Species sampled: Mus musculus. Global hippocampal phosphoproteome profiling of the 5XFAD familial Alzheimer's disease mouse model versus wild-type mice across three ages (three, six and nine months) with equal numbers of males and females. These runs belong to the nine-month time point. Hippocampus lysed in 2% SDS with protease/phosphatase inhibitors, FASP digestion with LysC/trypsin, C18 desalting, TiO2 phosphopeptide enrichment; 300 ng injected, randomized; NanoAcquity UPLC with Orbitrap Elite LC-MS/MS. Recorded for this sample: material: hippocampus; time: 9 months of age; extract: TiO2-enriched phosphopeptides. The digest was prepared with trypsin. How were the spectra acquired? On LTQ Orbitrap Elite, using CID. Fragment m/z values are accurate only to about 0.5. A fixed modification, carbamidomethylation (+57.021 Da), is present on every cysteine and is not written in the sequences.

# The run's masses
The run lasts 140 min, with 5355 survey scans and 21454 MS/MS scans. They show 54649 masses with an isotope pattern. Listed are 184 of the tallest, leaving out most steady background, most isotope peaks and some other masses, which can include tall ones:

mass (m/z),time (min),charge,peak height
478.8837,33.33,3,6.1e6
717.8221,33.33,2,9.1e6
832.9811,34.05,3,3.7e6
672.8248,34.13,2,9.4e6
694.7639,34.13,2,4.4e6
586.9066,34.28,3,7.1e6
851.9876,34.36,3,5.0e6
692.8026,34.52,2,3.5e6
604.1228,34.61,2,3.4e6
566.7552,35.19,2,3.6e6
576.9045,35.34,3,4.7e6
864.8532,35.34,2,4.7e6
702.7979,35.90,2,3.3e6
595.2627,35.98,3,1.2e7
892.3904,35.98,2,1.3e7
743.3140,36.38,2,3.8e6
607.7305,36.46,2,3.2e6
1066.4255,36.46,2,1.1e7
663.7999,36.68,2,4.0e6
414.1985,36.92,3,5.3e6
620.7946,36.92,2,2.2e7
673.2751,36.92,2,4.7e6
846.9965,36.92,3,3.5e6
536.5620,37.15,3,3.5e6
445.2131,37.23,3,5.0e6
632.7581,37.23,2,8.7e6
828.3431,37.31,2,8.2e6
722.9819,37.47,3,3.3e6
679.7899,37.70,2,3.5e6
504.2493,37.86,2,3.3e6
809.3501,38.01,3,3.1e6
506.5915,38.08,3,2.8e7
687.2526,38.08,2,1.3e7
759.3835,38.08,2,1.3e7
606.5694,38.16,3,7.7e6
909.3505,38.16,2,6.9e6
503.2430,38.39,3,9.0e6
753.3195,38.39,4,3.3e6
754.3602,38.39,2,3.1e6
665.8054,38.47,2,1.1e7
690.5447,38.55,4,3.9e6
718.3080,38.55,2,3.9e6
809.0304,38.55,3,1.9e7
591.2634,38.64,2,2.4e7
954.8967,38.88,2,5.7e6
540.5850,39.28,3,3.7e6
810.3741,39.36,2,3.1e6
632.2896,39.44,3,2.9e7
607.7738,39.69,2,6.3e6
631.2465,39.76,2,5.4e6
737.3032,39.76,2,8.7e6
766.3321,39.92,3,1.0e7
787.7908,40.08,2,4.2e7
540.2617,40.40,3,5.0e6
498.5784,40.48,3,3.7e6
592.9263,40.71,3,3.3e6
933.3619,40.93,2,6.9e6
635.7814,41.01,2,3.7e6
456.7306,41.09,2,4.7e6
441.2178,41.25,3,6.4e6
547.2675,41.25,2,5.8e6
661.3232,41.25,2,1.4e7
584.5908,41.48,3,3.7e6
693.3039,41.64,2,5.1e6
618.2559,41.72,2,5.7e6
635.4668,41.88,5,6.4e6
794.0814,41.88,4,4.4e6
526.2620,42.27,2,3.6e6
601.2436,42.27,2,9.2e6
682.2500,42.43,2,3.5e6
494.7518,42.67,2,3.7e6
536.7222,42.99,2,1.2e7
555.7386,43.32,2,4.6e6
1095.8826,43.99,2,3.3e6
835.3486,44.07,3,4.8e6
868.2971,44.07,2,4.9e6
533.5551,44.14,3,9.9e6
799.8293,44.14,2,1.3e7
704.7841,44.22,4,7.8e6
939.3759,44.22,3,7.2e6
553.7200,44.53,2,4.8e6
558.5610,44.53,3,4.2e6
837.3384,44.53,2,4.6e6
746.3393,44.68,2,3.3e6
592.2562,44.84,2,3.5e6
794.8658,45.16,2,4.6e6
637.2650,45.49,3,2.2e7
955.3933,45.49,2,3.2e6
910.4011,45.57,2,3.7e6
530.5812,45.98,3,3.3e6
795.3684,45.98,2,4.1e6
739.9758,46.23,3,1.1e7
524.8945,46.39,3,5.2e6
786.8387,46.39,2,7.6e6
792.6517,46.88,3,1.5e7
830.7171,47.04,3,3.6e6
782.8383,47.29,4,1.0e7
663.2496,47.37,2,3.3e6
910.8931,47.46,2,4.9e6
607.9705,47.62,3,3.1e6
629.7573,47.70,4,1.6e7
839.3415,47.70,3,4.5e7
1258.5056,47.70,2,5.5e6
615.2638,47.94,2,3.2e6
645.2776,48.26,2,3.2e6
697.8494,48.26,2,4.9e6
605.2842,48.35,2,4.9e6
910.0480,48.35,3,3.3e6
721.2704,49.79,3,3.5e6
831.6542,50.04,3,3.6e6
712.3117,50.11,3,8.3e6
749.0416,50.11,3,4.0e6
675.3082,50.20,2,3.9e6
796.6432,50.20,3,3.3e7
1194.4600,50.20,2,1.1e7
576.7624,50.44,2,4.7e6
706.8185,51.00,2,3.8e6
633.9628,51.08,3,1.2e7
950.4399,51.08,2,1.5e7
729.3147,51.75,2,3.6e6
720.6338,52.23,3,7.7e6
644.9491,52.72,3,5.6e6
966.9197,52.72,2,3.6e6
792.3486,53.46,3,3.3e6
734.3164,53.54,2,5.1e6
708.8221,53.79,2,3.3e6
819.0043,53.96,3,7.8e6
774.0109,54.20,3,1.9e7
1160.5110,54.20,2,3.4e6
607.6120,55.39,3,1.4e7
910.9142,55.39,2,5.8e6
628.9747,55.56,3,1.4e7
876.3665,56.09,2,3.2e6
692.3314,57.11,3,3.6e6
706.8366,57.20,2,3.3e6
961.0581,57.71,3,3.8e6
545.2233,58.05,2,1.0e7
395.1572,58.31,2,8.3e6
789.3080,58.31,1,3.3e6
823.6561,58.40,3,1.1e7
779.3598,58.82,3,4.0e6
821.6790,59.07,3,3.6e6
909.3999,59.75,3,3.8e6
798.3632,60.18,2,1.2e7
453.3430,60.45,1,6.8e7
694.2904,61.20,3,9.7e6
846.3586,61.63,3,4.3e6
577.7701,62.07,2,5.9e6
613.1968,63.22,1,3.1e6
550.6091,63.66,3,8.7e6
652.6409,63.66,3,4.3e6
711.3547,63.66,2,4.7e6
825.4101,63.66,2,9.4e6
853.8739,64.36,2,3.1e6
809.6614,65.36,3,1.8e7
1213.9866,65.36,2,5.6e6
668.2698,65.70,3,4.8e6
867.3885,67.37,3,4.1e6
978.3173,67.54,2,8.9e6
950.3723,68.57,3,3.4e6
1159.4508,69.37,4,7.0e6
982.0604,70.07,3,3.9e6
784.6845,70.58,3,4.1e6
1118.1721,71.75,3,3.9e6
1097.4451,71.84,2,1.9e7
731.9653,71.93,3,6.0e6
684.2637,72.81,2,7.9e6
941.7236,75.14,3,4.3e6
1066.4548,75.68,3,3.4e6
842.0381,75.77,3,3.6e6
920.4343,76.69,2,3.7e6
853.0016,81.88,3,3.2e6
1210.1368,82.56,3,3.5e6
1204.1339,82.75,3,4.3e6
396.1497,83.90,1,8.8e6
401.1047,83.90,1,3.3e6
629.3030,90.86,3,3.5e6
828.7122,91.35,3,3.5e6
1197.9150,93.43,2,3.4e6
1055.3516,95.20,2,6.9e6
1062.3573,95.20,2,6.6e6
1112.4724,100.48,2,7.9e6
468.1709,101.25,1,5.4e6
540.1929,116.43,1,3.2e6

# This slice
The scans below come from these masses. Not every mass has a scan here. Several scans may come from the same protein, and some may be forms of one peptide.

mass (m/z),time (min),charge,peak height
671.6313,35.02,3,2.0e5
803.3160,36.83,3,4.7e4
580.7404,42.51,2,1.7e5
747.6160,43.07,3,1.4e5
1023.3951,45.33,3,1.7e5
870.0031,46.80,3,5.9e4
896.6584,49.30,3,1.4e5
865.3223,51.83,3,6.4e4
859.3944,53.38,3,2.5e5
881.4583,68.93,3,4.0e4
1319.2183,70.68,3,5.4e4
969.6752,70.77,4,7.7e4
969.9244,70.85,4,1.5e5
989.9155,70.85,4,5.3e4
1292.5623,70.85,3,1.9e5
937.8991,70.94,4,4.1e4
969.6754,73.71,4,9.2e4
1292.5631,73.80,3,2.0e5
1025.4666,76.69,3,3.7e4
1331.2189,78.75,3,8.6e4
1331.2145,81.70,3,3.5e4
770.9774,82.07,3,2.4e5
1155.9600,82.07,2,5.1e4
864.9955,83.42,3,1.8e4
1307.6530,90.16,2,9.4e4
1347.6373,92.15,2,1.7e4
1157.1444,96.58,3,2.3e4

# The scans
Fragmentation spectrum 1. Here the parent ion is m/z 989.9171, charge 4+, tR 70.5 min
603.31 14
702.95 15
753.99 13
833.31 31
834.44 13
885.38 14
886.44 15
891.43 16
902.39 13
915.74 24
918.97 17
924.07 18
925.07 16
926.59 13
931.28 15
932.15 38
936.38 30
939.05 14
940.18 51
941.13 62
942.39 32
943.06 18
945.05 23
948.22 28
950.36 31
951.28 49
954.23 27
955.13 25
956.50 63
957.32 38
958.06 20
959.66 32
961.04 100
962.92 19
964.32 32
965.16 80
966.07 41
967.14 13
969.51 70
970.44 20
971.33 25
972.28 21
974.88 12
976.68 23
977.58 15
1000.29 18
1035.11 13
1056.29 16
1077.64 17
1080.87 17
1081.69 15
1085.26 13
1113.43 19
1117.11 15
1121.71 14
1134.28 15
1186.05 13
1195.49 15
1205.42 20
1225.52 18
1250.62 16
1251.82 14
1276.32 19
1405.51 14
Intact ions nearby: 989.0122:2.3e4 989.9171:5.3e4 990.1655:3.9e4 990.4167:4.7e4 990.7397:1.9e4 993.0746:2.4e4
Fragment assignments:
- 833.31: y(7)
- 834.44: y(7) M+1
- 902.39: y(8)-H3PO4
- 945.05: b(18)++
- 965.16: prec-H3PO4++++
- 1000.29: y(8)
- 1113.43: y(9)
- 1205.42: b(12)
- 1225.52: y(21)++
- 1405.51: b(14)
Peptide call: APSPEPPTEEVAAETNST(+79.97)PDDLEAQDALS(+79.97)PETTEEK selected as M+1
Estimated probability: 50%
Not ruled out: APSPEPPTEEVAAETNS(+79.97)TPDDLEAQDALS(+79.97)PETTEEK selected as M+1, 30%
The site of the modification is ambiguous.
Protein: NCK-interacting protein with SH3 domain (Nckipsd, Q9ESJ4), if the peptide is right

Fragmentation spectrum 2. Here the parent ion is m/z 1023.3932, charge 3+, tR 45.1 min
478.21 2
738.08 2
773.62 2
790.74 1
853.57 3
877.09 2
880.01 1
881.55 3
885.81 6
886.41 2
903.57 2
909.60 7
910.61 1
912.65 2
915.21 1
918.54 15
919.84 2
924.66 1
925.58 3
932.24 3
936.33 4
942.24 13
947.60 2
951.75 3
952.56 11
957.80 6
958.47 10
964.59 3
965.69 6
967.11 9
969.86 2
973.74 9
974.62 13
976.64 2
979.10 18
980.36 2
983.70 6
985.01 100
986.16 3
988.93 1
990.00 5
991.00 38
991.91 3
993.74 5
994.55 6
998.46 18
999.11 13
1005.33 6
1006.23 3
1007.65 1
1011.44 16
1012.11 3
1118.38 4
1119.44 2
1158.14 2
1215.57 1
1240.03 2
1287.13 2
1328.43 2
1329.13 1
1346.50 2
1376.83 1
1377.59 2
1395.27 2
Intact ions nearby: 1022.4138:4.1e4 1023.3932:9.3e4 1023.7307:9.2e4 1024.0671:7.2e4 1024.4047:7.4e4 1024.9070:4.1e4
Fragment assignments:
- 881.55: y(16)++
- 918.54: b(16)++ or y(24)+++
- 932.24: y(8)
- 942.24: y(25)+++
- 967.11: b(17)-H2O++
- 974.62: y(26)-H2O+++
- 991.00: prec-H3PO4+++
- 1011.44: b(9)
- 1118.38: y(10)
- 1287.13: b(23)-H2O++
Peptide call: EDAPPEDKES(+79.97)ESEAKLDGETAS(+79.97)DSESR
Estimated probability: 40%
Not ruled out: EDAPPEDKESES(+79.97)EAKLDGETAS(+79.97)DSESR, 15%; EDAPPEDKES(+79.97)ESEAKLDGETASDS(+79.97)ESR, 10%; EDAPPEDKES(+79.97)ESEAKLDGETASDSES(+79.97)R, 10%
The site of the modification is ambiguous.
Protein: Phosphatidate cytidylyltransferase 2 (Cds2, Q99L43), if the peptide is right

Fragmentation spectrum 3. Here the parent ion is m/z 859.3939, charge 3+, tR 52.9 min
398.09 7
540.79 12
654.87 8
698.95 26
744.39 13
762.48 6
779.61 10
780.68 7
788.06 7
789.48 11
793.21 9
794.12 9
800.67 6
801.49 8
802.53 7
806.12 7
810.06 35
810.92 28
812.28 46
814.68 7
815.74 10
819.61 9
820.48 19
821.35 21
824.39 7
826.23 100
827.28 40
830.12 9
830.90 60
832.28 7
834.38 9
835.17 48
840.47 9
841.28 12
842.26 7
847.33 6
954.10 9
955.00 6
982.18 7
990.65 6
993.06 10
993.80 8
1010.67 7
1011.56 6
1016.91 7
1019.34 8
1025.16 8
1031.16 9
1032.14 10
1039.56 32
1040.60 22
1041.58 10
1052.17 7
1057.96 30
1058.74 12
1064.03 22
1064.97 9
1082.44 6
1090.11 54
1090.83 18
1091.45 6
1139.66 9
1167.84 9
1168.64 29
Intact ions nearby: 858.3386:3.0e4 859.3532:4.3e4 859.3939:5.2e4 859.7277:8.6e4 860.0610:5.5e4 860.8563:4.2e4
Fragment assignments:
- 398.09: b(5)
- 698.95: y(12)++
- 789.48: y(13)++
- 812.28: y(22)+++
- 824.39: b(17)-H3PO4++
- 847.33: y(15)-H3PO4++
- 954.10: y(16)++
- 1019.34: b(20)++
- 1039.56: y(18)++
- 1082.44: b(12)-H3PO4
- 1090.11: y(19)++
- 1139.66: y(20)++
Peptide call: AAVGVTGNDITT(+79.97)PPNKEPPPS(+79.97)PEK
Estimated probability: 90%
Not ruled out: AAVGVTGNDIT(+79.97)TPPNKEPPPS(+79.97)PEK, 10%
The site of the modification is ambiguous.
Protein: Microtubule-associated protein 4 (Map4, P27546)

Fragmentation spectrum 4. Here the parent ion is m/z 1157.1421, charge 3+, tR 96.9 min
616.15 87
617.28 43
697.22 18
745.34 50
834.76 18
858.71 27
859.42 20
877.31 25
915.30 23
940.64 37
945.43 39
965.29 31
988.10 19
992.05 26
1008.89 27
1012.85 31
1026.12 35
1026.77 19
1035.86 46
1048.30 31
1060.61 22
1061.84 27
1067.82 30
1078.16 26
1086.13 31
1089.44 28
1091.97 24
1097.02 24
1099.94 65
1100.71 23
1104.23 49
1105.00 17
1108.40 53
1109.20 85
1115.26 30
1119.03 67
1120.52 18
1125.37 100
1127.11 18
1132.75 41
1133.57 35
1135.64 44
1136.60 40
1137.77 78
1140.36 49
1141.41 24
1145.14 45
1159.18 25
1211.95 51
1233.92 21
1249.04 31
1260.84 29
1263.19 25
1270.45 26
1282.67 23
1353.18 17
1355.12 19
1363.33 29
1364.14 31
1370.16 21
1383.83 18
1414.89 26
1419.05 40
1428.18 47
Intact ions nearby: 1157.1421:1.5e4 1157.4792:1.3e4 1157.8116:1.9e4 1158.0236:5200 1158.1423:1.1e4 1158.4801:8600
Fragment assignments:
- 616.15: y(5)
- 617.28: y(5) M+1
- 745.34: y(6)
- 859.42: b(8)
- 945.43: y(8)
- 1026.12: b(9)
- 1078.16: y(18)++
- 1089.44: b(19)-H2O++
- 1135.64: y(19)++
- 1263.19: b(22)++
- 1363.33: b(24)++
Peptide call: DTVNNVDTS(+79.97)SSDFTMLQEMEEASLEPENEK
Estimated probability: 40%
Not ruled out: DTVNNVDTSS(+79.97)SDFTMLQEMEEASLEPENEK, 20%; DTVNNVDTSSS(+79.97)DFTMLQEMEEASLEPENEK, 10%; DT(+79.97)VNNVDTSSSDFTMLQEMEEASLEPENEK, 5%
The site of the modification is ambiguous.
Protein: Scaffold attachment factor B1 (Safb, D3YXK2), if the peptide is right

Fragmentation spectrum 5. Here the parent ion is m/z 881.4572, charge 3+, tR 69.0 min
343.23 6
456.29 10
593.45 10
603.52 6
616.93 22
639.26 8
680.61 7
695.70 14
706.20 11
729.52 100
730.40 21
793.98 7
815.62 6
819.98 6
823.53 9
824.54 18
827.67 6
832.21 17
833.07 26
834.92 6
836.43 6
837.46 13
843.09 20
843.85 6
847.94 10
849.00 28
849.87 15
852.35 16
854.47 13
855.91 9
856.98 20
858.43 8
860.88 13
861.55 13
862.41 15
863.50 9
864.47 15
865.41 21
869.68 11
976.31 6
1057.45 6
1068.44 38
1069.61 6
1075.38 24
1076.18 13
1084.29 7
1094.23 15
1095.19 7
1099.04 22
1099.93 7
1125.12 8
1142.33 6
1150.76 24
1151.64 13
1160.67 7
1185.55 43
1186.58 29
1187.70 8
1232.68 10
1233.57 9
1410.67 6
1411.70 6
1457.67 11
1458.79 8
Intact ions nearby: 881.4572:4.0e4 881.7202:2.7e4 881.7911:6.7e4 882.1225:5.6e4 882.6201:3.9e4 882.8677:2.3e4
Fragment assignments:
- 343.23: y(3)
- 456.29: y(4)
- 593.45: b(11)++
- 616.93: y(11)++
- 706.20: b(13)++
- 729.52: y(13)++
- 843.09: y(15)++
- 849.00: prec-H3PO4+++
- 861.55: b(8)
- 864.47: y(8)-NH3
- 1057.45: b(10)
- 1075.38: y(20)++
- 1094.23: b(20)++
- 1150.76: b(21)++
- 1185.55: b(11)
- 1186.58: b(11) M+1
- 1232.68: y(11)
- 1233.57: y(11) M+1
- 1410.67: b(13)
- 1411.70: b(13) M+1
- 1457.67: y(13)
- 1458.79: y(13) M+1
Peptide call: LLEHAEPAPVQPQPSS(+79.97)PQTVLPVK
Estimated probability: 70%
Not ruled out: LLEHAEPAPVQPQPS(+79.97)SPQTVLPVK, 20%
The site of the modification is ambiguous.
Protein: Ubiquitin-protein ligase E3B (Ube3b, Q9ES34)

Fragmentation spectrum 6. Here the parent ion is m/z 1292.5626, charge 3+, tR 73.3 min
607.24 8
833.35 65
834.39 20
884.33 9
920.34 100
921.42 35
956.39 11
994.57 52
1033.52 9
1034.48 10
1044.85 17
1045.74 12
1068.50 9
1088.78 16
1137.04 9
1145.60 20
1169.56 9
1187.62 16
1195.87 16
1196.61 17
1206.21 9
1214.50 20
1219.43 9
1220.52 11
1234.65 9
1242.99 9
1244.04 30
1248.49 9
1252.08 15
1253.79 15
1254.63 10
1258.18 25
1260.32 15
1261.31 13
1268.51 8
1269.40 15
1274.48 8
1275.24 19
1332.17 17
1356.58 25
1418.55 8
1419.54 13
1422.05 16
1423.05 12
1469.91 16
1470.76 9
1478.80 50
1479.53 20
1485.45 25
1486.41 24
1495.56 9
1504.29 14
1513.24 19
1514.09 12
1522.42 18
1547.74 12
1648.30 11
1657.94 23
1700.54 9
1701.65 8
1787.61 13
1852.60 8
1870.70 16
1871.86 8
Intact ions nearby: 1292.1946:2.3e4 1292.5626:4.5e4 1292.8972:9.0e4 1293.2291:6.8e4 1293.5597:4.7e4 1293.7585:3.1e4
Fragment assignments:
- 607.24: y(5)
- 833.35: y(7)
- 834.39: y(7) M+1
- 920.34: y(8)
- 921.42: y(8) M+1
- 994.57: y(18)++
- 1033.52: y(9)
- 1044.85: y(19)++
- 1088.78: y(20)++
- 1145.60: y(21)++
- 1195.87: y(22)++
- 1214.50: b(11)
- 1219.43: y(11)
- 1220.52: b(23)-H2O++
- 1356.58: b(13)
- 1418.55: y(13)
- 1422.05: b(27)++
- 1478.80: b(28)++
- 1485.45: b(14)
- 1486.41: b(14) M+1
- 1513.24: b(29)-H2O++
- 1522.42: b(29)++
- 1547.74: y(14)
- 1657.94: y(31)++
- 1700.54: b(16)
- 1701.65: b(16) M+1
- 1787.61: b(17)
- 1870.70: b(18)-H2O
- 1871.86: b(18)-H2O M+1
Peptide call: APS(+79.97)PEPPTEEVAAETNSTPDDLEAQDALSPETTEEK
Estimated probability: 85%
Not ruled out: APSPEPPT(+79.97)EEVAAETNSTPDDLEAQDALSPETTEEK, 5%
The site of the modification is ambiguous.
Protein: NCK-interacting protein with SH3 domain (Nckipsd, Q9ESJ4)

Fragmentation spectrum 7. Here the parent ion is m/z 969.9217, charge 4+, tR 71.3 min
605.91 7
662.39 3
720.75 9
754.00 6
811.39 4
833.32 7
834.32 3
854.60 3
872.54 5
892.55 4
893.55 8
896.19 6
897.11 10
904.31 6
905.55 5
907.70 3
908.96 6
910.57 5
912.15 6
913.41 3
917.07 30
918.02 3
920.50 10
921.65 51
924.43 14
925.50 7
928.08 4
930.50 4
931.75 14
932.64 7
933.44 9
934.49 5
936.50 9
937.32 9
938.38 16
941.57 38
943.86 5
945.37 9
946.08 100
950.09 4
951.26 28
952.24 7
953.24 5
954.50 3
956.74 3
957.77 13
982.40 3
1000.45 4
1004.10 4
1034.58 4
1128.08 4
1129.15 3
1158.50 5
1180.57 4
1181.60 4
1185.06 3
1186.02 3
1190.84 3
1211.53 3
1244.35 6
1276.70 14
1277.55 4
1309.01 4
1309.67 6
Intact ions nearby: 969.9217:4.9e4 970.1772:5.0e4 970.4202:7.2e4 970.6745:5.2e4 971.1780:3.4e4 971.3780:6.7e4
Fragment assignments: -
Peptide call: not identified

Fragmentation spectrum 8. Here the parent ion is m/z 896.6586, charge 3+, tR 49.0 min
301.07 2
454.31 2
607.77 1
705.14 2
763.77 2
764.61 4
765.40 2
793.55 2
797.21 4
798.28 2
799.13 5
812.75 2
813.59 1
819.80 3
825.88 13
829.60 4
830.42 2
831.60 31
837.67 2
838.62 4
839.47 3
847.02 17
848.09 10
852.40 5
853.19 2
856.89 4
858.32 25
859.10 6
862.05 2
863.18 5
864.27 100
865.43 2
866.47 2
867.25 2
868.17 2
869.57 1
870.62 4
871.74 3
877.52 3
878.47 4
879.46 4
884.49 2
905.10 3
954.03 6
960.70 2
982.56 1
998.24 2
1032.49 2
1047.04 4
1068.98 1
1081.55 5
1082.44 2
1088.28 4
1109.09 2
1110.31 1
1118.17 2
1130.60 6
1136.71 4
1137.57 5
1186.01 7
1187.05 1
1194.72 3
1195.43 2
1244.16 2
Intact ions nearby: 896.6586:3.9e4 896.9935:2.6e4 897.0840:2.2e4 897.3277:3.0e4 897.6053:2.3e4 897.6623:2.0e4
Fragment assignments:
- 858.32: b(14)-H2O++
- 864.27: prec-H3PO4+++
- 870.62: y(14)++
- 905.10: y(15)-H3PO4++
- 954.03: y(15)++
- 1047.04: y(17)++
- 1081.55: y(18)-H3PO4++
- 1130.60: y(18)++
- 1244.16: y(20)++
Peptide call: NSVQS(+79.97)GES(+79.97)DS(+79.97)DEEEESREPPIK
Estimated probability: 50%
Not ruled out: NSVQS(+79.97)GES(+79.97)DSDEEEES(+79.97)REPPIK, 35%
The site of the modification is ambiguous.
Protein: E3 ubiquitin-protein ligase MYCBP2 (Mycbp2, Q7TPH6)

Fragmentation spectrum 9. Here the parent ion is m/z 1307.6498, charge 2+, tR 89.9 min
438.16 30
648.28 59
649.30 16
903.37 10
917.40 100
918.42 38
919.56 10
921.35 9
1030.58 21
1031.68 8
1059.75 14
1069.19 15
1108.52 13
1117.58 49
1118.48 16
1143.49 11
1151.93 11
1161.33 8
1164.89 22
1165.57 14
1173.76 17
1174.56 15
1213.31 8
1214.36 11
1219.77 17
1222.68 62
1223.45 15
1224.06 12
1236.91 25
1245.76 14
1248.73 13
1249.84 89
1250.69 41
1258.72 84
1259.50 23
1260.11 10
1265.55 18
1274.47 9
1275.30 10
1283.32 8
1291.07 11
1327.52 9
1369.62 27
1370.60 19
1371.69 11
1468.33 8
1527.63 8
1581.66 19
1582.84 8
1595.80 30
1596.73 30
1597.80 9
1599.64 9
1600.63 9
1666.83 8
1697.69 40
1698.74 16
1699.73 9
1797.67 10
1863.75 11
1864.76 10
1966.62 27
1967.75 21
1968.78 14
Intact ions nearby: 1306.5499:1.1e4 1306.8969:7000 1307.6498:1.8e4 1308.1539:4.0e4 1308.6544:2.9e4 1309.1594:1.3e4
Fragment assignments:
- 438.16: y(4)
- 648.28: y(6)
- 649.30: y(6) M+1
- 917.40: y(9)
- 918.42: y(9) M+1
- 921.35: b(10)-H3PO4
- 1030.58: y(10)
- 1031.68: y(10) M+1
- 1069.19: y(20)++
- 1108.52: y(21)-H2O++
- 1117.58: y(21)++
- 1143.49: y(11)
- 1173.76: y(23)-H3PO4++ or y(22)++
- 1213.31: y(23)-H2O++
- 1222.68: y(23)++
- 1258.72: prec-H3PO4++
- 1369.62: y(13)
- 1370.60: y(13) M+1
- 1595.80: y(15)
- 1596.73: y(15) M+1
- 1599.64: b(16)-H3PO4
- 1600.63: b(16)-H3PO4 M+1
- 1697.69: b(16)
- 1698.74: b(16) M+1
- 1863.75: y(17)
- 1864.76: y(17) M+1
Peptide call: GIPLPTGDTS(+79.97)PEPELLPGDPLPPPK
Estimated probability: 80%
Not ruled out: GIPLPTGDT(+79.97)SPEPELLPGDPLPPPK, 15%
The site of the modification is ambiguous.
Protein: Eukaryotic translation initiation factor 3 subunit G (Eif3g, Q9Z1D1)

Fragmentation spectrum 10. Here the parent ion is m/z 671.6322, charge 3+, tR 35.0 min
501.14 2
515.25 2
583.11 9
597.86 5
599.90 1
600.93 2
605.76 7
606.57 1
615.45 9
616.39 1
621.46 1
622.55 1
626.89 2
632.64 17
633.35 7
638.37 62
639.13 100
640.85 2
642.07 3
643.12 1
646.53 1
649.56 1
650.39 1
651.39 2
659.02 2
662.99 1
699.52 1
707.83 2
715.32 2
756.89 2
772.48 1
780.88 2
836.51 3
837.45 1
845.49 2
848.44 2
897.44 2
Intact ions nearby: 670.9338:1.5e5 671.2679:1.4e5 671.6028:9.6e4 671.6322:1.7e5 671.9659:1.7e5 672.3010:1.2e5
Fragment assignments:
- 583.11: b(10)-H2O++ or b(5)-NH3
- 639.13: prec-H3PO4+++
- 707.83: b(13)-H3PO4++
- 836.51: b(15)-H3PO4++
- 897.44: b(8)-H2O
Peptide call: REGKEDEAS(+79.97)TDVDEKPK
Estimated probability: 60%
Not ruled out: REGKEDEAST(+79.97)DVDEKPK, 30%
The site of the modification is ambiguous.
Protein: Monocarboxylate transporter 1 (Slc16a1, P53986)

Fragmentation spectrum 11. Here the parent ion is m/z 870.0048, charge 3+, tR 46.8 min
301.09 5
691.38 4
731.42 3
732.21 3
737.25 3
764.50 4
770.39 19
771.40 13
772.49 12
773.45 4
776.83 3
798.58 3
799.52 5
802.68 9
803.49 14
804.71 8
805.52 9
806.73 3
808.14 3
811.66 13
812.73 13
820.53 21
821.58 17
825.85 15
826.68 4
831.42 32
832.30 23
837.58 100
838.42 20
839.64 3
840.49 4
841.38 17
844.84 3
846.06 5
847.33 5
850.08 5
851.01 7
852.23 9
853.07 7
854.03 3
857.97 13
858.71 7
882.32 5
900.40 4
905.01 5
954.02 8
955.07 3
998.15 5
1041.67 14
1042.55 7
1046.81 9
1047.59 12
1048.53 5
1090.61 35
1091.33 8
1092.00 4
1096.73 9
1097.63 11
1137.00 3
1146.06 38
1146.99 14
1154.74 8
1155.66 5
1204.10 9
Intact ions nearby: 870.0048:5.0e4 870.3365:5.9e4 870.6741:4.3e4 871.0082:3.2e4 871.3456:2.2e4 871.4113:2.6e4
Fragment assignments:
- 301.09: b(3)
- 770.39: y(19)+++ or y(20)-H3PO4+++
- 802.68: b(15)-H3PO4++
- 837.58: prec-H3PO4+++
- 852.23: b(15)++
- 905.01: y(15)-H3PO4++
- 954.02: y(15)++
- 998.15: y(17)-H3PO4++
- 1041.67: y(18)-H3PO4++
- 1046.81: y(17)++
- 1090.61: y(18)++
- 1204.10: y(20)++
Peptide call: NSVQSGESDS(+79.97)DEEEES(+79.97)REPPIK
Estimated probability: 35%
Not ruled out: NSVQSGES(+79.97)DS(+79.97)DEEEESREPPIK, 35%; NSVQSGES(+79.97)DSDEEEES(+79.97)REPPIK, 20%
The site of the modification is ambiguous.
Protein: E3 ubiquitin-protein ligase MYCBP2 (Mycbp2, Q7TPH6)

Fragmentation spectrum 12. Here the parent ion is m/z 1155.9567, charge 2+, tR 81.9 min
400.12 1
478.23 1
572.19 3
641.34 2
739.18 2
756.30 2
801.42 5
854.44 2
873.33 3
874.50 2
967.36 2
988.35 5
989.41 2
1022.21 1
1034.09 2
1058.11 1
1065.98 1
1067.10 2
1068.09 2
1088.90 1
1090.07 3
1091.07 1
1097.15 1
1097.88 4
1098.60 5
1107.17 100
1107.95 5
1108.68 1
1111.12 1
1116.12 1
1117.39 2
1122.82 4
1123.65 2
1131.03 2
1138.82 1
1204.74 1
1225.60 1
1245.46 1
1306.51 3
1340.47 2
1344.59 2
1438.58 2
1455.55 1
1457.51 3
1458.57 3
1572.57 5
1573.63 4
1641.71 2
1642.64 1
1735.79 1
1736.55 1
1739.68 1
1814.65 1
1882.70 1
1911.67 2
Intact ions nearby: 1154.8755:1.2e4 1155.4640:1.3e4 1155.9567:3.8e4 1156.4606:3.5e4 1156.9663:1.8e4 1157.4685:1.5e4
Fragment assignments:
- 478.23: y(4)-H3PO4
- 572.19: b(6)
- 641.34: y(5)-H3PO4
- 739.18: y(5)
- 756.30: y(6)-H3PO4
- 873.33: b(8)
- 874.50: b(8) M+1
- 967.36: y(7)
- 988.35: b(9)
- 989.41: b(9) M+1
- 1107.17: prec-H3PO4++
- 1225.60: y(10)-H3PO4
- 1245.46: b(11)
- 1306.51: y(10)-NH3
- 1340.47: y(11)-H3PO4
- 1344.59: b(12)
- 1438.58: y(11)
- 1455.55: y(12)-H3PO4
- 1457.51: b(13)
- 1458.57: b(13) M+1
- 1572.57: b(14)
- 1573.63: b(14) M+1
- 1641.71: y(13)-H3PO4
- 1642.64: y(13)-H3PO4 M+1
Peptide call: GRADGDWDDQEVLDYFS(+79.97)DK
Estimated probability: 99%
Protein: Bcl-2-associated transcription factor 1 (Bclaf1, Q8K019)

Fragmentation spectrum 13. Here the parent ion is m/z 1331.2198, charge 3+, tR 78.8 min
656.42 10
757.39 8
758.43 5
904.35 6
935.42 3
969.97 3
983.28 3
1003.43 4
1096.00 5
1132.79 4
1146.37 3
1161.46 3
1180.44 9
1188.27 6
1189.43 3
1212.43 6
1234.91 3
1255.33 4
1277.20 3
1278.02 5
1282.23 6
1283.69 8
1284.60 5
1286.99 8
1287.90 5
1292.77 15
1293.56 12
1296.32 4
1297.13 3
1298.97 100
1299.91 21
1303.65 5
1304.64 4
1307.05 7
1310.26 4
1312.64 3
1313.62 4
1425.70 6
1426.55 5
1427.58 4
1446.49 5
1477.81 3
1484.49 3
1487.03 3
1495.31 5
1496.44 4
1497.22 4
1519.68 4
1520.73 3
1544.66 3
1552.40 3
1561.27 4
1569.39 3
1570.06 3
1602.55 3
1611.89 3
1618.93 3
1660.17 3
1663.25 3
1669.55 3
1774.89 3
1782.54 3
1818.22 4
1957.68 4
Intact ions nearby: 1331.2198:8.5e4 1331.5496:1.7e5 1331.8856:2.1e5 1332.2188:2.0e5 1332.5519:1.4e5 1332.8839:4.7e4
Fragment assignments:
- 656.42: y(6)
- 757.39: y(7)
- 758.43: y(7) M+1
- 904.35: y(8)
- 1003.43: y(9)
- 1096.00: b(19)++
- 1132.79: y(10)
- 1188.27: b(21)-H3PO4++
- 1296.32: b(23)-H3PO4++
- 1298.97: prec-H3PO4+++
- 1303.65: y(12)
- 1304.64: y(12) M+1
- 1312.64: b(11)
- 1425.70: b(12)
- 1426.55: b(12) M+1
- 1519.68: y(14)
- 1520.73: y(14) M+1
- 1544.66: b(27)++
- 1569.39: b(28)-H3PO4++
- 1663.25: y(30)-H3PO4++
- 1774.89: b(31)++
- 1782.54: b(32)-H3PO4++
Peptide call: IDEPNTPYHNMIGDDEDAYS(+79.97)DSEGNEVM(+15.99)TPDILAK
Estimated probability: 70%
Not ruled out: IDEPNTPYHNMIGDDEDAYSDS(+79.97)EGNEVM(+15.99)TPDILAK, 15%
The site of the modification is ambiguous.
Protein: Protein phosphatase inhibitor 2 (Ppp1r2, Q9DCL8)

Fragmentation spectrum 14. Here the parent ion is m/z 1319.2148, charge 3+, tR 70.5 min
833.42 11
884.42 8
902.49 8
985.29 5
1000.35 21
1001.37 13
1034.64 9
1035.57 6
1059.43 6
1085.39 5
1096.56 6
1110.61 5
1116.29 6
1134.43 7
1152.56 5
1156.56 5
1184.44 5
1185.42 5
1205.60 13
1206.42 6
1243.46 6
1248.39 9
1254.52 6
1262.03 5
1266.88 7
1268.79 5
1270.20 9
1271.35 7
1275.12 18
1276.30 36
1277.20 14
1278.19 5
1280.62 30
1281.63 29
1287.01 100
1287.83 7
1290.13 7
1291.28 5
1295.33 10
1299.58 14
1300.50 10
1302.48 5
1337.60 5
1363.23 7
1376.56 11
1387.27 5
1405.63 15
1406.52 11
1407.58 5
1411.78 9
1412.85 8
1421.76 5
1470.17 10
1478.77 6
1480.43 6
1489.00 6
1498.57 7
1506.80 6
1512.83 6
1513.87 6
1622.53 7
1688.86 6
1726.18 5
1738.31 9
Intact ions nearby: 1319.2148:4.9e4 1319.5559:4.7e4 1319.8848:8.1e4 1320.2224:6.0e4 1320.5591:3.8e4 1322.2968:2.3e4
Fragment assignments:
- 833.42: y(7)
- 902.49: y(8)-H3PO4
- 1000.35: y(8)
- 1001.37: y(8) M+1
- 1034.64: y(18)++
- 1059.43: b(21)-H3PO4++
- 1184.44: y(10)
- 1205.60: b(12)
- 1206.42: b(12) M+1
- 1276.30: y(22)++
- 1287.01: prec-H3PO4+++
- 1299.58: y(11)
- 1300.50: y(11) M+1
- 1337.60: b(26)-H3PO4++
- 1405.63: b(14)
- 1406.52: b(14) M+1
- 1411.78: y(25)++
- 1498.57: y(13)
- 1506.80: b(15)
- 1688.86: y(31)-H3PO4++
Peptide call: APSPEPPTEEVAAETNST(+79.97)PDDLEAQDALS(+79.97)PETTEEK
Estimated probability: 40%
Not ruled out: APSPEPPTEEVAAETNS(+79.97)TPDDLEAQDALS(+79.97)PETTEEK, 35%; APSPEPPTEEVAAET(+79.97)NSTPDDLEAQDALS(+79.97)PETTEEK, 10%
The site of the modification is ambiguous.
Protein: NCK-interacting protein with SH3 domain (Nckipsd, Q9ESJ4)

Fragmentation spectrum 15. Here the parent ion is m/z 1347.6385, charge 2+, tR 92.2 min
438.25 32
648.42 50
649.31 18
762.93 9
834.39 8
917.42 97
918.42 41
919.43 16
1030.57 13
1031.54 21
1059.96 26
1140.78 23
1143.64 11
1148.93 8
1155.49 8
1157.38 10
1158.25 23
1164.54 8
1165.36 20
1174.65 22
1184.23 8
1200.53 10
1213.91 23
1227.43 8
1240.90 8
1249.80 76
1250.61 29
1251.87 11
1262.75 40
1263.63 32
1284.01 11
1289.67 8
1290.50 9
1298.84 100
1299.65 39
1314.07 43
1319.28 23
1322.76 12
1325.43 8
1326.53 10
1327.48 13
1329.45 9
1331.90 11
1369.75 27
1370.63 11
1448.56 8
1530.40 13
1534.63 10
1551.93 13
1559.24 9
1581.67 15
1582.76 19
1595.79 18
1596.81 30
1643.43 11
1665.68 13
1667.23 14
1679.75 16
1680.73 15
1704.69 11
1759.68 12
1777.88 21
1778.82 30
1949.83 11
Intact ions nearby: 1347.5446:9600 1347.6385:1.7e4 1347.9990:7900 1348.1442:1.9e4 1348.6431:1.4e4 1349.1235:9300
Fragment assignments:
- 438.25: y(4)
- 648.42: y(6)
- 649.31: y(6) M+1
- 834.39: b(9)-H3PO4
- 917.42: y(9)
- 918.42: y(9) M+1
- 1030.57: y(10)
- 1059.96: y(20)-H3PO4++
- 1143.64: y(11)
- 1213.91: y(22)++ or y(23)-H3PO4++
- 1227.43: b(12)-H3PO4
- 1262.75: y(23)++
- 1298.84: prec-H3PO4++
- 1319.28: y(24)++
- 1325.43: b(12)
- 1369.75: y(13)
- 1370.63: y(13) M+1
- 1595.79: y(15)
- 1679.75: b(16)-H3PO4
- 1680.73: b(16)-H3PO4 M+1
- 1759.68: b(16)-H2O
- 1777.88: b(16)
Peptide call: GIPLPTGDT(+79.97)S(+79.97)PEPELLPGDPLPPPK
Estimated probability: 50%
Not ruled out: GIPLPT(+79.97)GDTS(+79.97)PEPELLPGDPLPPPK, 45%
The site of the modification is ambiguous.
Protein: Eukaryotic translation initiation factor 3 subunit G (Eif3g, Q9Z1D1)

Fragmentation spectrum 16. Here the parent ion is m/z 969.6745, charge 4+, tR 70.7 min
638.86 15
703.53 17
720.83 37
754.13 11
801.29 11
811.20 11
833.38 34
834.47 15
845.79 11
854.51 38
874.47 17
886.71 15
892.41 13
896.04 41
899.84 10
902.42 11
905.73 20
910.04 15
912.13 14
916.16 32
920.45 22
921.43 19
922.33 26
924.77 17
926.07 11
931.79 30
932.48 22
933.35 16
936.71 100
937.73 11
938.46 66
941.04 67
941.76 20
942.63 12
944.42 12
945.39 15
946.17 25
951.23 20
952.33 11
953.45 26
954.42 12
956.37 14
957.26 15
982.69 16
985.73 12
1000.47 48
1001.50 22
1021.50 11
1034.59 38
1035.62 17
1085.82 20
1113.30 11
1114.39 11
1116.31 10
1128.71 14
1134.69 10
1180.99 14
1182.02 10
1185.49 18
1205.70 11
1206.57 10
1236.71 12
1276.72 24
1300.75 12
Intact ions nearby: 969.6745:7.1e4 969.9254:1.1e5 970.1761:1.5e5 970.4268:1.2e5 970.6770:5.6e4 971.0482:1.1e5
Fragment assignments:
- 833.38: y(7)
- 834.47: y(7) M+1
- 896.04: b(18)-H2O++
- 902.42: y(8)-H3PO4
- 945.39: prec-H3PO4++++
- 953.45: b(19)++
- 1000.47: y(8)
- 1001.50: y(8) M+1
- 1034.59: y(18)++
- 1128.71: y(20)++
- 1134.69: b(11)
- 1185.49: y(21)++
- 1205.70: b(12)
- 1206.57: b(12) M+1
- 1276.72: b(13)
- 1300.75: y(23)++
Peptide call: APSPEPPTEEVAAETNSTPDDLEAQDALS(+79.97)PETTEEK
Estimated probability: 85%
Protein: NCK-interacting protein with SH3 domain (Nckipsd, Q9ESJ4)

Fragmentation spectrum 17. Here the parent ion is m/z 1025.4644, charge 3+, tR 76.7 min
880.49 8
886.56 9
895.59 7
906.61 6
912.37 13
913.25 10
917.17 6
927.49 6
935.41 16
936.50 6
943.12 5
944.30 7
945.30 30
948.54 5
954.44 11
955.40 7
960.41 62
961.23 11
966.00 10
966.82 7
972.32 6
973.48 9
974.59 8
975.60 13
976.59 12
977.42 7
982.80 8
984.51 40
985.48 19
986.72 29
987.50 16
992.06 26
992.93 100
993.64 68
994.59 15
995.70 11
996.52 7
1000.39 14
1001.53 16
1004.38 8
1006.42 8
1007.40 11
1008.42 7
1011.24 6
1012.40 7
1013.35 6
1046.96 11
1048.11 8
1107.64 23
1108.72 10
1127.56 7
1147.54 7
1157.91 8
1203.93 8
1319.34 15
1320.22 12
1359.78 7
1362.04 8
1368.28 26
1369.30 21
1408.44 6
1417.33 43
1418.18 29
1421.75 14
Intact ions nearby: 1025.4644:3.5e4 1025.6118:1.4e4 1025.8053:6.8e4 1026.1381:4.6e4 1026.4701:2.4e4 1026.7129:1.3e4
Fragment assignments:
- 895.59: b(8)
- 945.30: y(25)+++
- 973.48: y(9)
- 984.51: y(17)++
- 992.06: y(18)-H3PO4++
- 992.93: prec-H3PO4+++
- 1107.64: b(10)
- 1108.72: b(10) M+1
- 1203.93: y(21)++
- 1319.34: y(23)++
- 1417.33: y(25)++
Peptide call: IKPVTENLVLPS(+79.97)HTGFCQSSGDEALS(+79.97)K
Estimated probability: 25%
Not ruled out: IKPVTENLVLPS(+79.97)HTGFCQSS(+79.97)GDEALSK, 20%; IKPVTENLVLPS(+79.97)HTGFCQS(+79.97)SGDEALSK, 10%; IKPVTENLVLPSHT(+79.97)GFCQSSGDEALS(+79.97)K, 10%
The site of the modification is ambiguous.
Protein: Transcriptional regulator ATRX (Atrx, Q61687), if the peptide is right

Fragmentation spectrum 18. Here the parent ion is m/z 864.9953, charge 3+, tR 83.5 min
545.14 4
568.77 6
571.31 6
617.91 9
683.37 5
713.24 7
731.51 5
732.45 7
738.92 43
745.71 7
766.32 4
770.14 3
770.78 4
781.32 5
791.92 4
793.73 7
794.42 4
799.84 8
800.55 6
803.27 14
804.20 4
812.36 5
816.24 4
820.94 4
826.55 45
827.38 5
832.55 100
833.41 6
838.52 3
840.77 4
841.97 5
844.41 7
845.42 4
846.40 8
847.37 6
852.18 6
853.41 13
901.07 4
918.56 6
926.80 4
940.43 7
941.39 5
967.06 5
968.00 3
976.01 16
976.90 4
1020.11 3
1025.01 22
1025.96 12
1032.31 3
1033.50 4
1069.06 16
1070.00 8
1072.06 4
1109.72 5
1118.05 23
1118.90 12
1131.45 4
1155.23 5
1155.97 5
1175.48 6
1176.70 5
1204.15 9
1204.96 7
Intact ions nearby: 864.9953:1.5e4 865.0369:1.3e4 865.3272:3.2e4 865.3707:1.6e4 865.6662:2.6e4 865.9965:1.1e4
Fragment assignments:
- 545.14: b(5)
- 617.91: y(9)++
- 781.32: y(12)++
- 803.27: y(19)+++
- 832.55: prec-H3PO4+++
- 844.41: y(7)
- 845.42: y(7) M+1
- 976.01: y(16)-H3PO4++
- 1025.01: y(16)++
- 1032.31: b(9)
- 1069.06: y(17)-H3PO4++
- 1118.05: y(17)++
- 1131.45: b(10)
- 1204.15: y(19)++
Peptide call: ADGDWDDQEVLDY(+79.97)FS(+79.97)DKESAK
Estimated probability: 80%
Not ruled out: ADGDWDDQEVLDYFS(+79.97)DKES(+79.97)AK, 10%; ADGDWDDQEVLDY(+79.97)FSDKES(+79.97)AK, 5%
The site of the modification is ambiguous.
Protein: Bcl-2-associated transcription factor 1 (Bclaf1, Q8K019)

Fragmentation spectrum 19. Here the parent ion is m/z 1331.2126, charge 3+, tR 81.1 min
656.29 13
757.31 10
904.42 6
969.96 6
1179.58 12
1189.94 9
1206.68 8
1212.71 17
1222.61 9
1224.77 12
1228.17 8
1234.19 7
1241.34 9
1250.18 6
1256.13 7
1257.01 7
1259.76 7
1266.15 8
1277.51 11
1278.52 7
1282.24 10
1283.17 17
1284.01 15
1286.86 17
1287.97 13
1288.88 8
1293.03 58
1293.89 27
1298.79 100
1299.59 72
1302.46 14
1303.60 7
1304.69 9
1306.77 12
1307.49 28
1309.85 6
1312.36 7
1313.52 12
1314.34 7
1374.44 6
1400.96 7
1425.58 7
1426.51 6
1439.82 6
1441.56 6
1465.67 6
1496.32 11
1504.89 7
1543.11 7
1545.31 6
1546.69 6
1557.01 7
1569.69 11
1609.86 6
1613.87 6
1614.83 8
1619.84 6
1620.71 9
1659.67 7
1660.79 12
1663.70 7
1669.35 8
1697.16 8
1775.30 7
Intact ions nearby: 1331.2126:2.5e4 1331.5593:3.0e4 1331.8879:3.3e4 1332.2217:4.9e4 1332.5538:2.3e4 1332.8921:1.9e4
Fragment assignments:
- 656.29: y(6)
- 757.31: y(7)
- 904.42: y(8)
- 1179.58: b(20)++
- 1298.79: prec-H3PO4+++
- 1425.58: b(12)
- 1426.51: b(12) M+1
- 1465.67: b(13)-NH3
- 1619.84: b(29)-H3PO4++
- 1659.67: b(29)-H2O++
Peptide call: IDEPNTPYHNMIGDDEDAYS(+79.97)DSEGNEVM(+15.99)TPDILAK
Estimated probability: 40%
Not ruled out: IDEPNT(+79.97)PYHNMIGDDEDAYSDSEGNEVM(+15.99)TPDILAK, 20%; IDEPNTPYHNMIGDDEDAYSDS(+79.97)EGNEVM(+15.99)TPDILAK, 20%; IDEPNTPYHNMIGDDEDAY(+79.97)SDSEGNEVM(+15.99)TPDILAK, 5%
The site of the modification is ambiguous.
Protein: Protein phosphatase inhibitor 2 (Ppp1r2, Q9DCL8)

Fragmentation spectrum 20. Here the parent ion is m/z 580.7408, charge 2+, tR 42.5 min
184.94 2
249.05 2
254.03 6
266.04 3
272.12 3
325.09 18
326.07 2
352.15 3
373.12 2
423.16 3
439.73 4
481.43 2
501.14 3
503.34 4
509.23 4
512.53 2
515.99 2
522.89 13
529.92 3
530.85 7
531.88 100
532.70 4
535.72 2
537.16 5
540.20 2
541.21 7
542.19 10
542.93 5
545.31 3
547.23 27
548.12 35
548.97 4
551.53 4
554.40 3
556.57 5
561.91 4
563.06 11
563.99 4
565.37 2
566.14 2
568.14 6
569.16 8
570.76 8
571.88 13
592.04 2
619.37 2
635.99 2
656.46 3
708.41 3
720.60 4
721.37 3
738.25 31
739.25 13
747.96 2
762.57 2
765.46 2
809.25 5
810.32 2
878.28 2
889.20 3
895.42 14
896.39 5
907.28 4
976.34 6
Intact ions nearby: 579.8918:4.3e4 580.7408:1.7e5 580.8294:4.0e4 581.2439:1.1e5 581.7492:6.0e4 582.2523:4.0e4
Fragment assignments:
- 254.03: b(3)-H3PO4
- 325.09: b(4)-H3PO4
- 352.15: b(3)
- 373.12: y(3)
- 423.16: b(4)
- 531.88: prec-H3PO4++
- 540.20: y(4)
- 571.88: prec-H2O++
- 738.25: y(6)
- 739.25: y(6) M+1
- 809.25: y(7)
- 810.32: y(7) M+1
- 878.28: y(8)-H3PO4
- 976.34: y(8)
Peptide call: AIS(+79.97)APTS(+79.97)PTR
Estimated probability: 90%
Not ruled out: AIS(+79.97)APTSPT(+79.97)R, 5%
The site of the modification is ambiguous.
Protein: Mitochondrial dynamics protein MID51 (Mief1, Q8BGV8)

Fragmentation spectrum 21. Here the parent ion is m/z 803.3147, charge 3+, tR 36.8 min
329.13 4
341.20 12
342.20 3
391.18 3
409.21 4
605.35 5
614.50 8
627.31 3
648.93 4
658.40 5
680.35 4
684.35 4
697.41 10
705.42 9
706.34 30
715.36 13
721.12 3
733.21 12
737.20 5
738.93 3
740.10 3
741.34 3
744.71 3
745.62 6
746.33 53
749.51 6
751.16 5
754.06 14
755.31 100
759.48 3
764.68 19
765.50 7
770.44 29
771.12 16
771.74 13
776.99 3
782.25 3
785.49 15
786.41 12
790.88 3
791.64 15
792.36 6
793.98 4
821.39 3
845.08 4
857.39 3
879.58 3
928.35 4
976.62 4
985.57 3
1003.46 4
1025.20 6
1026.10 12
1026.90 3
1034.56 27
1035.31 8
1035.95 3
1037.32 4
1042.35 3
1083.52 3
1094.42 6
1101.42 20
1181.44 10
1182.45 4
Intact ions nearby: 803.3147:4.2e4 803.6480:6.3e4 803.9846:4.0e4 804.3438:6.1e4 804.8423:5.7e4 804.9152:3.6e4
Fragment assignments:
- 341.20: y(3)
- 771.12: prec-H3PO4+++
- 785.49: b(16)-H2O++
- 821.39: y(7)
- 879.58: b(18)-H3PO4++
- 985.57: b(20)-H3PO4++
- 1034.56: b(20)++
- 1037.32: y(9)
- 1042.35: b(10)
- 1094.42: y(10)
- 1181.44: y(11)
- 1182.45: y(11) M+1
Peptide call: TGSEHNGPM(+15.99)DGQSGSETS(+79.97)PDPPK
Estimated probability: 85%
Not ruled out: TGSEHNGPM(+15.99)DGQSGSET(+79.97)SPDPPK, 5%
The site of the modification is ambiguous.
Protein: Heat shock 70 kDa protein 4L (Hspa4l, P48722)

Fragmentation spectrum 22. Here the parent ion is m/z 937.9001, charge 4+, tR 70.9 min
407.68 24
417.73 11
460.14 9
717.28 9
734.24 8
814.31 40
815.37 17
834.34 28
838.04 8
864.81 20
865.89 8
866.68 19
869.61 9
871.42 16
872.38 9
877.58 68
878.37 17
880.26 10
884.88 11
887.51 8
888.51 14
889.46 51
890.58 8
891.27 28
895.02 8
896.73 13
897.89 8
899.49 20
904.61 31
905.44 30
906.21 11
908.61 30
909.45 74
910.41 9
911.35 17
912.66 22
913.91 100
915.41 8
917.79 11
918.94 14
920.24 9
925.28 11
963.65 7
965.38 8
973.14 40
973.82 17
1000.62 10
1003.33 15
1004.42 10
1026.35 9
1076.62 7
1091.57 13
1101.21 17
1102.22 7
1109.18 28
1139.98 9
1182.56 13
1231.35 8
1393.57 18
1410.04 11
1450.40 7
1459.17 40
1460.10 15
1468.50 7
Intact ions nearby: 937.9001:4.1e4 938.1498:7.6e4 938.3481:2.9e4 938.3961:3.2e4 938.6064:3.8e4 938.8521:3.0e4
Fragment assignments: -
Peptide call: no peptide assigned

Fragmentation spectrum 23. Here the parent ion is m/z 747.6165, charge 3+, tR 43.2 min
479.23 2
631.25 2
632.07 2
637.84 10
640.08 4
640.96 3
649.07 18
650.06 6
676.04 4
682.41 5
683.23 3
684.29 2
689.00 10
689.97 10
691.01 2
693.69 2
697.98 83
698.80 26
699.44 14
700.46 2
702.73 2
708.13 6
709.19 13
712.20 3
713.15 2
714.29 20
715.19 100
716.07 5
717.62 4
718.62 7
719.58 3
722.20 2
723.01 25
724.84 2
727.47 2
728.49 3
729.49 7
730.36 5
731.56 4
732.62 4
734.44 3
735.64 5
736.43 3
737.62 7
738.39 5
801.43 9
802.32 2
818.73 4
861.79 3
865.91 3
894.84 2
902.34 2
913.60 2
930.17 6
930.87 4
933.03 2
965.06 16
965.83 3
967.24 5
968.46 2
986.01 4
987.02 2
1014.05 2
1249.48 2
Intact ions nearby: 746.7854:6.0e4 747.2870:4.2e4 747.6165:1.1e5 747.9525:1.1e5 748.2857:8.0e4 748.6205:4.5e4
Fragment assignments:
- 637.84: b(12)++
- 640.08: y(5)
- 715.19: prec-H3PO4+++
- 801.43: b(15)++
- 865.91: b(16)++
- 965.06: b(18)-H3PO4++
- 967.24: y(8)
- 986.01: y(17)++
Peptide call: AAQS(+79.97)PQQHSSGDPTEEES(+79.97)PV
Estimated probability: 80%
Protein: Monocarboxylate transporter 1 (Slc16a1, P53986), if the peptide is right

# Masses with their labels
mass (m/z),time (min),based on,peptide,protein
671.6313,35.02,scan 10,REGKEDEAS(+79.97)TDVDEKPK (site uncertain),Slc16a1
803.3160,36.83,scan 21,TGSEHNGPM(+15.99)DGQSGSETS(+79.97)PDPPK (site uncertain),Hspa4l
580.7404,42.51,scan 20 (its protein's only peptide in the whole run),AIS(+79.97)APTS(+79.97)PTR (site uncertain),Mief1 (rests on one peptide)
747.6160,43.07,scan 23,AAQS(+79.97)PQQHSSGDPTEEES(+79.97)PV (uncertain),"Slc16a1, if the peptide is right"
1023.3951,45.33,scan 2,EDAPPEDKES(+79.97)ESEAKLDGETAS(+79.97)DSESR (only a guess),"Cds2, if the peptide is right"
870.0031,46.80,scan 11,NSVQSGESDS(+79.97)DEEEES(+79.97)REPPIK (site uncertain),Mycbp2
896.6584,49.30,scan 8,NSVQS(+79.97)GES(+79.97)DS(+79.97)DEEEESREPPIK (site uncertain),Mycbp2
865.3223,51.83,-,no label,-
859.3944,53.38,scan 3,AAVGVTGNDITT(+79.97)PPNKEPPPS(+79.97)PEK (site uncertain),Map4
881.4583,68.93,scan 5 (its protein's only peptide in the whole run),LLEHAEPAPVQPQPSS(+79.97)PQTVLPVK (site uncertain),Ube3b (rests on one peptide)
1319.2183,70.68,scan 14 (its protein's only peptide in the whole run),APSPEPPTEEVAAETNST(+79.97)PDDLEAQDALS(+79.97)PETTEEK (site uncertain),Nckipsd (rests on one peptide)
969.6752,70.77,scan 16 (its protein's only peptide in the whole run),APSPEPPTEEVAAETNSTPDDLEAQDALS(+79.97)PETTEEK,Nckipsd (rests on one peptide)
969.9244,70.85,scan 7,no label,-
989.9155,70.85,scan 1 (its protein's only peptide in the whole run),APSPEPPTEEVAAETNST(+79.97)PDDLEAQDALS(+79.97)PETTEEK selected as M+1 (only a guess),"Nckipsd, if the peptide is right (rests on one peptide)"
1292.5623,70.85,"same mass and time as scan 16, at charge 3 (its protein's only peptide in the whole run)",APSPEPPTEEVAAETNSTPDDLEAQDALS(+79.97)PETTEEK,Nckipsd (rests on one peptide)
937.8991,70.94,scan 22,no label,-
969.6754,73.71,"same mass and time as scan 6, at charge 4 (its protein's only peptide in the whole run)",APS(+79.97)PEPPTEEVAAETNSTPDDLEAQDALSPETTEEK (site uncertain),Nckipsd (rests on one peptide)
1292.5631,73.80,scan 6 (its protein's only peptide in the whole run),APS(+79.97)PEPPTEEVAAETNSTPDDLEAQDALSPETTEEK (site uncertain),Nckipsd (rests on one peptide)
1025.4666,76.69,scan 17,IKPVTENLVLPS(+79.97)HTGFCQSSGDEALS(+79.97)K (only a guess),"Atrx, if the peptide is right"
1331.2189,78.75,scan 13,IDEPNTPYHNMIGDDEDAYS(+79.97)DSEGNEVM(+15.99)TPDILAK (site uncertain),Ppp1r2
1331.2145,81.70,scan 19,IDEPNTPYHNMIGDDEDAYS(+79.97)DSEGNEVM(+15.99)TPDILAK (site uncertain),Ppp1r2
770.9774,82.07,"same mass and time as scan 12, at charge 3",GRADGDWDDQEVLDYFS(+79.97)DK,Bclaf1
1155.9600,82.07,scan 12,GRADGDWDDQEVLDYFS(+79.97)DK,Bclaf1
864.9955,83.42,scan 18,ADGDWDDQEVLDY(+79.97)FS(+79.97)DKESAK (site uncertain),Bclaf1
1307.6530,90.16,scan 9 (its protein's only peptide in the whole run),GIPLPTGDTS(+79.97)PEPELLPGDPLPPPK (site uncertain),Eif3g (rests on one peptide)
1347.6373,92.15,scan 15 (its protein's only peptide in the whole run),GIPLPTGDT(+79.97)S(+79.97)PEPELLPGDPLPPPK (site uncertain),Eif3g (rests on one peptide)
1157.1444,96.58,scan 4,DTVNNVDTS(+79.97)SSDFTMLQEMEEASLEPENEK (only a guess),"Safb, if the peptide is right"

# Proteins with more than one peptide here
- Scans 12 and 18: 2 peptides of Bcl-2-associated transcription factor 1 (Bclaf1, Q8K019). These scans cover residues 367-389 of its 919 residues.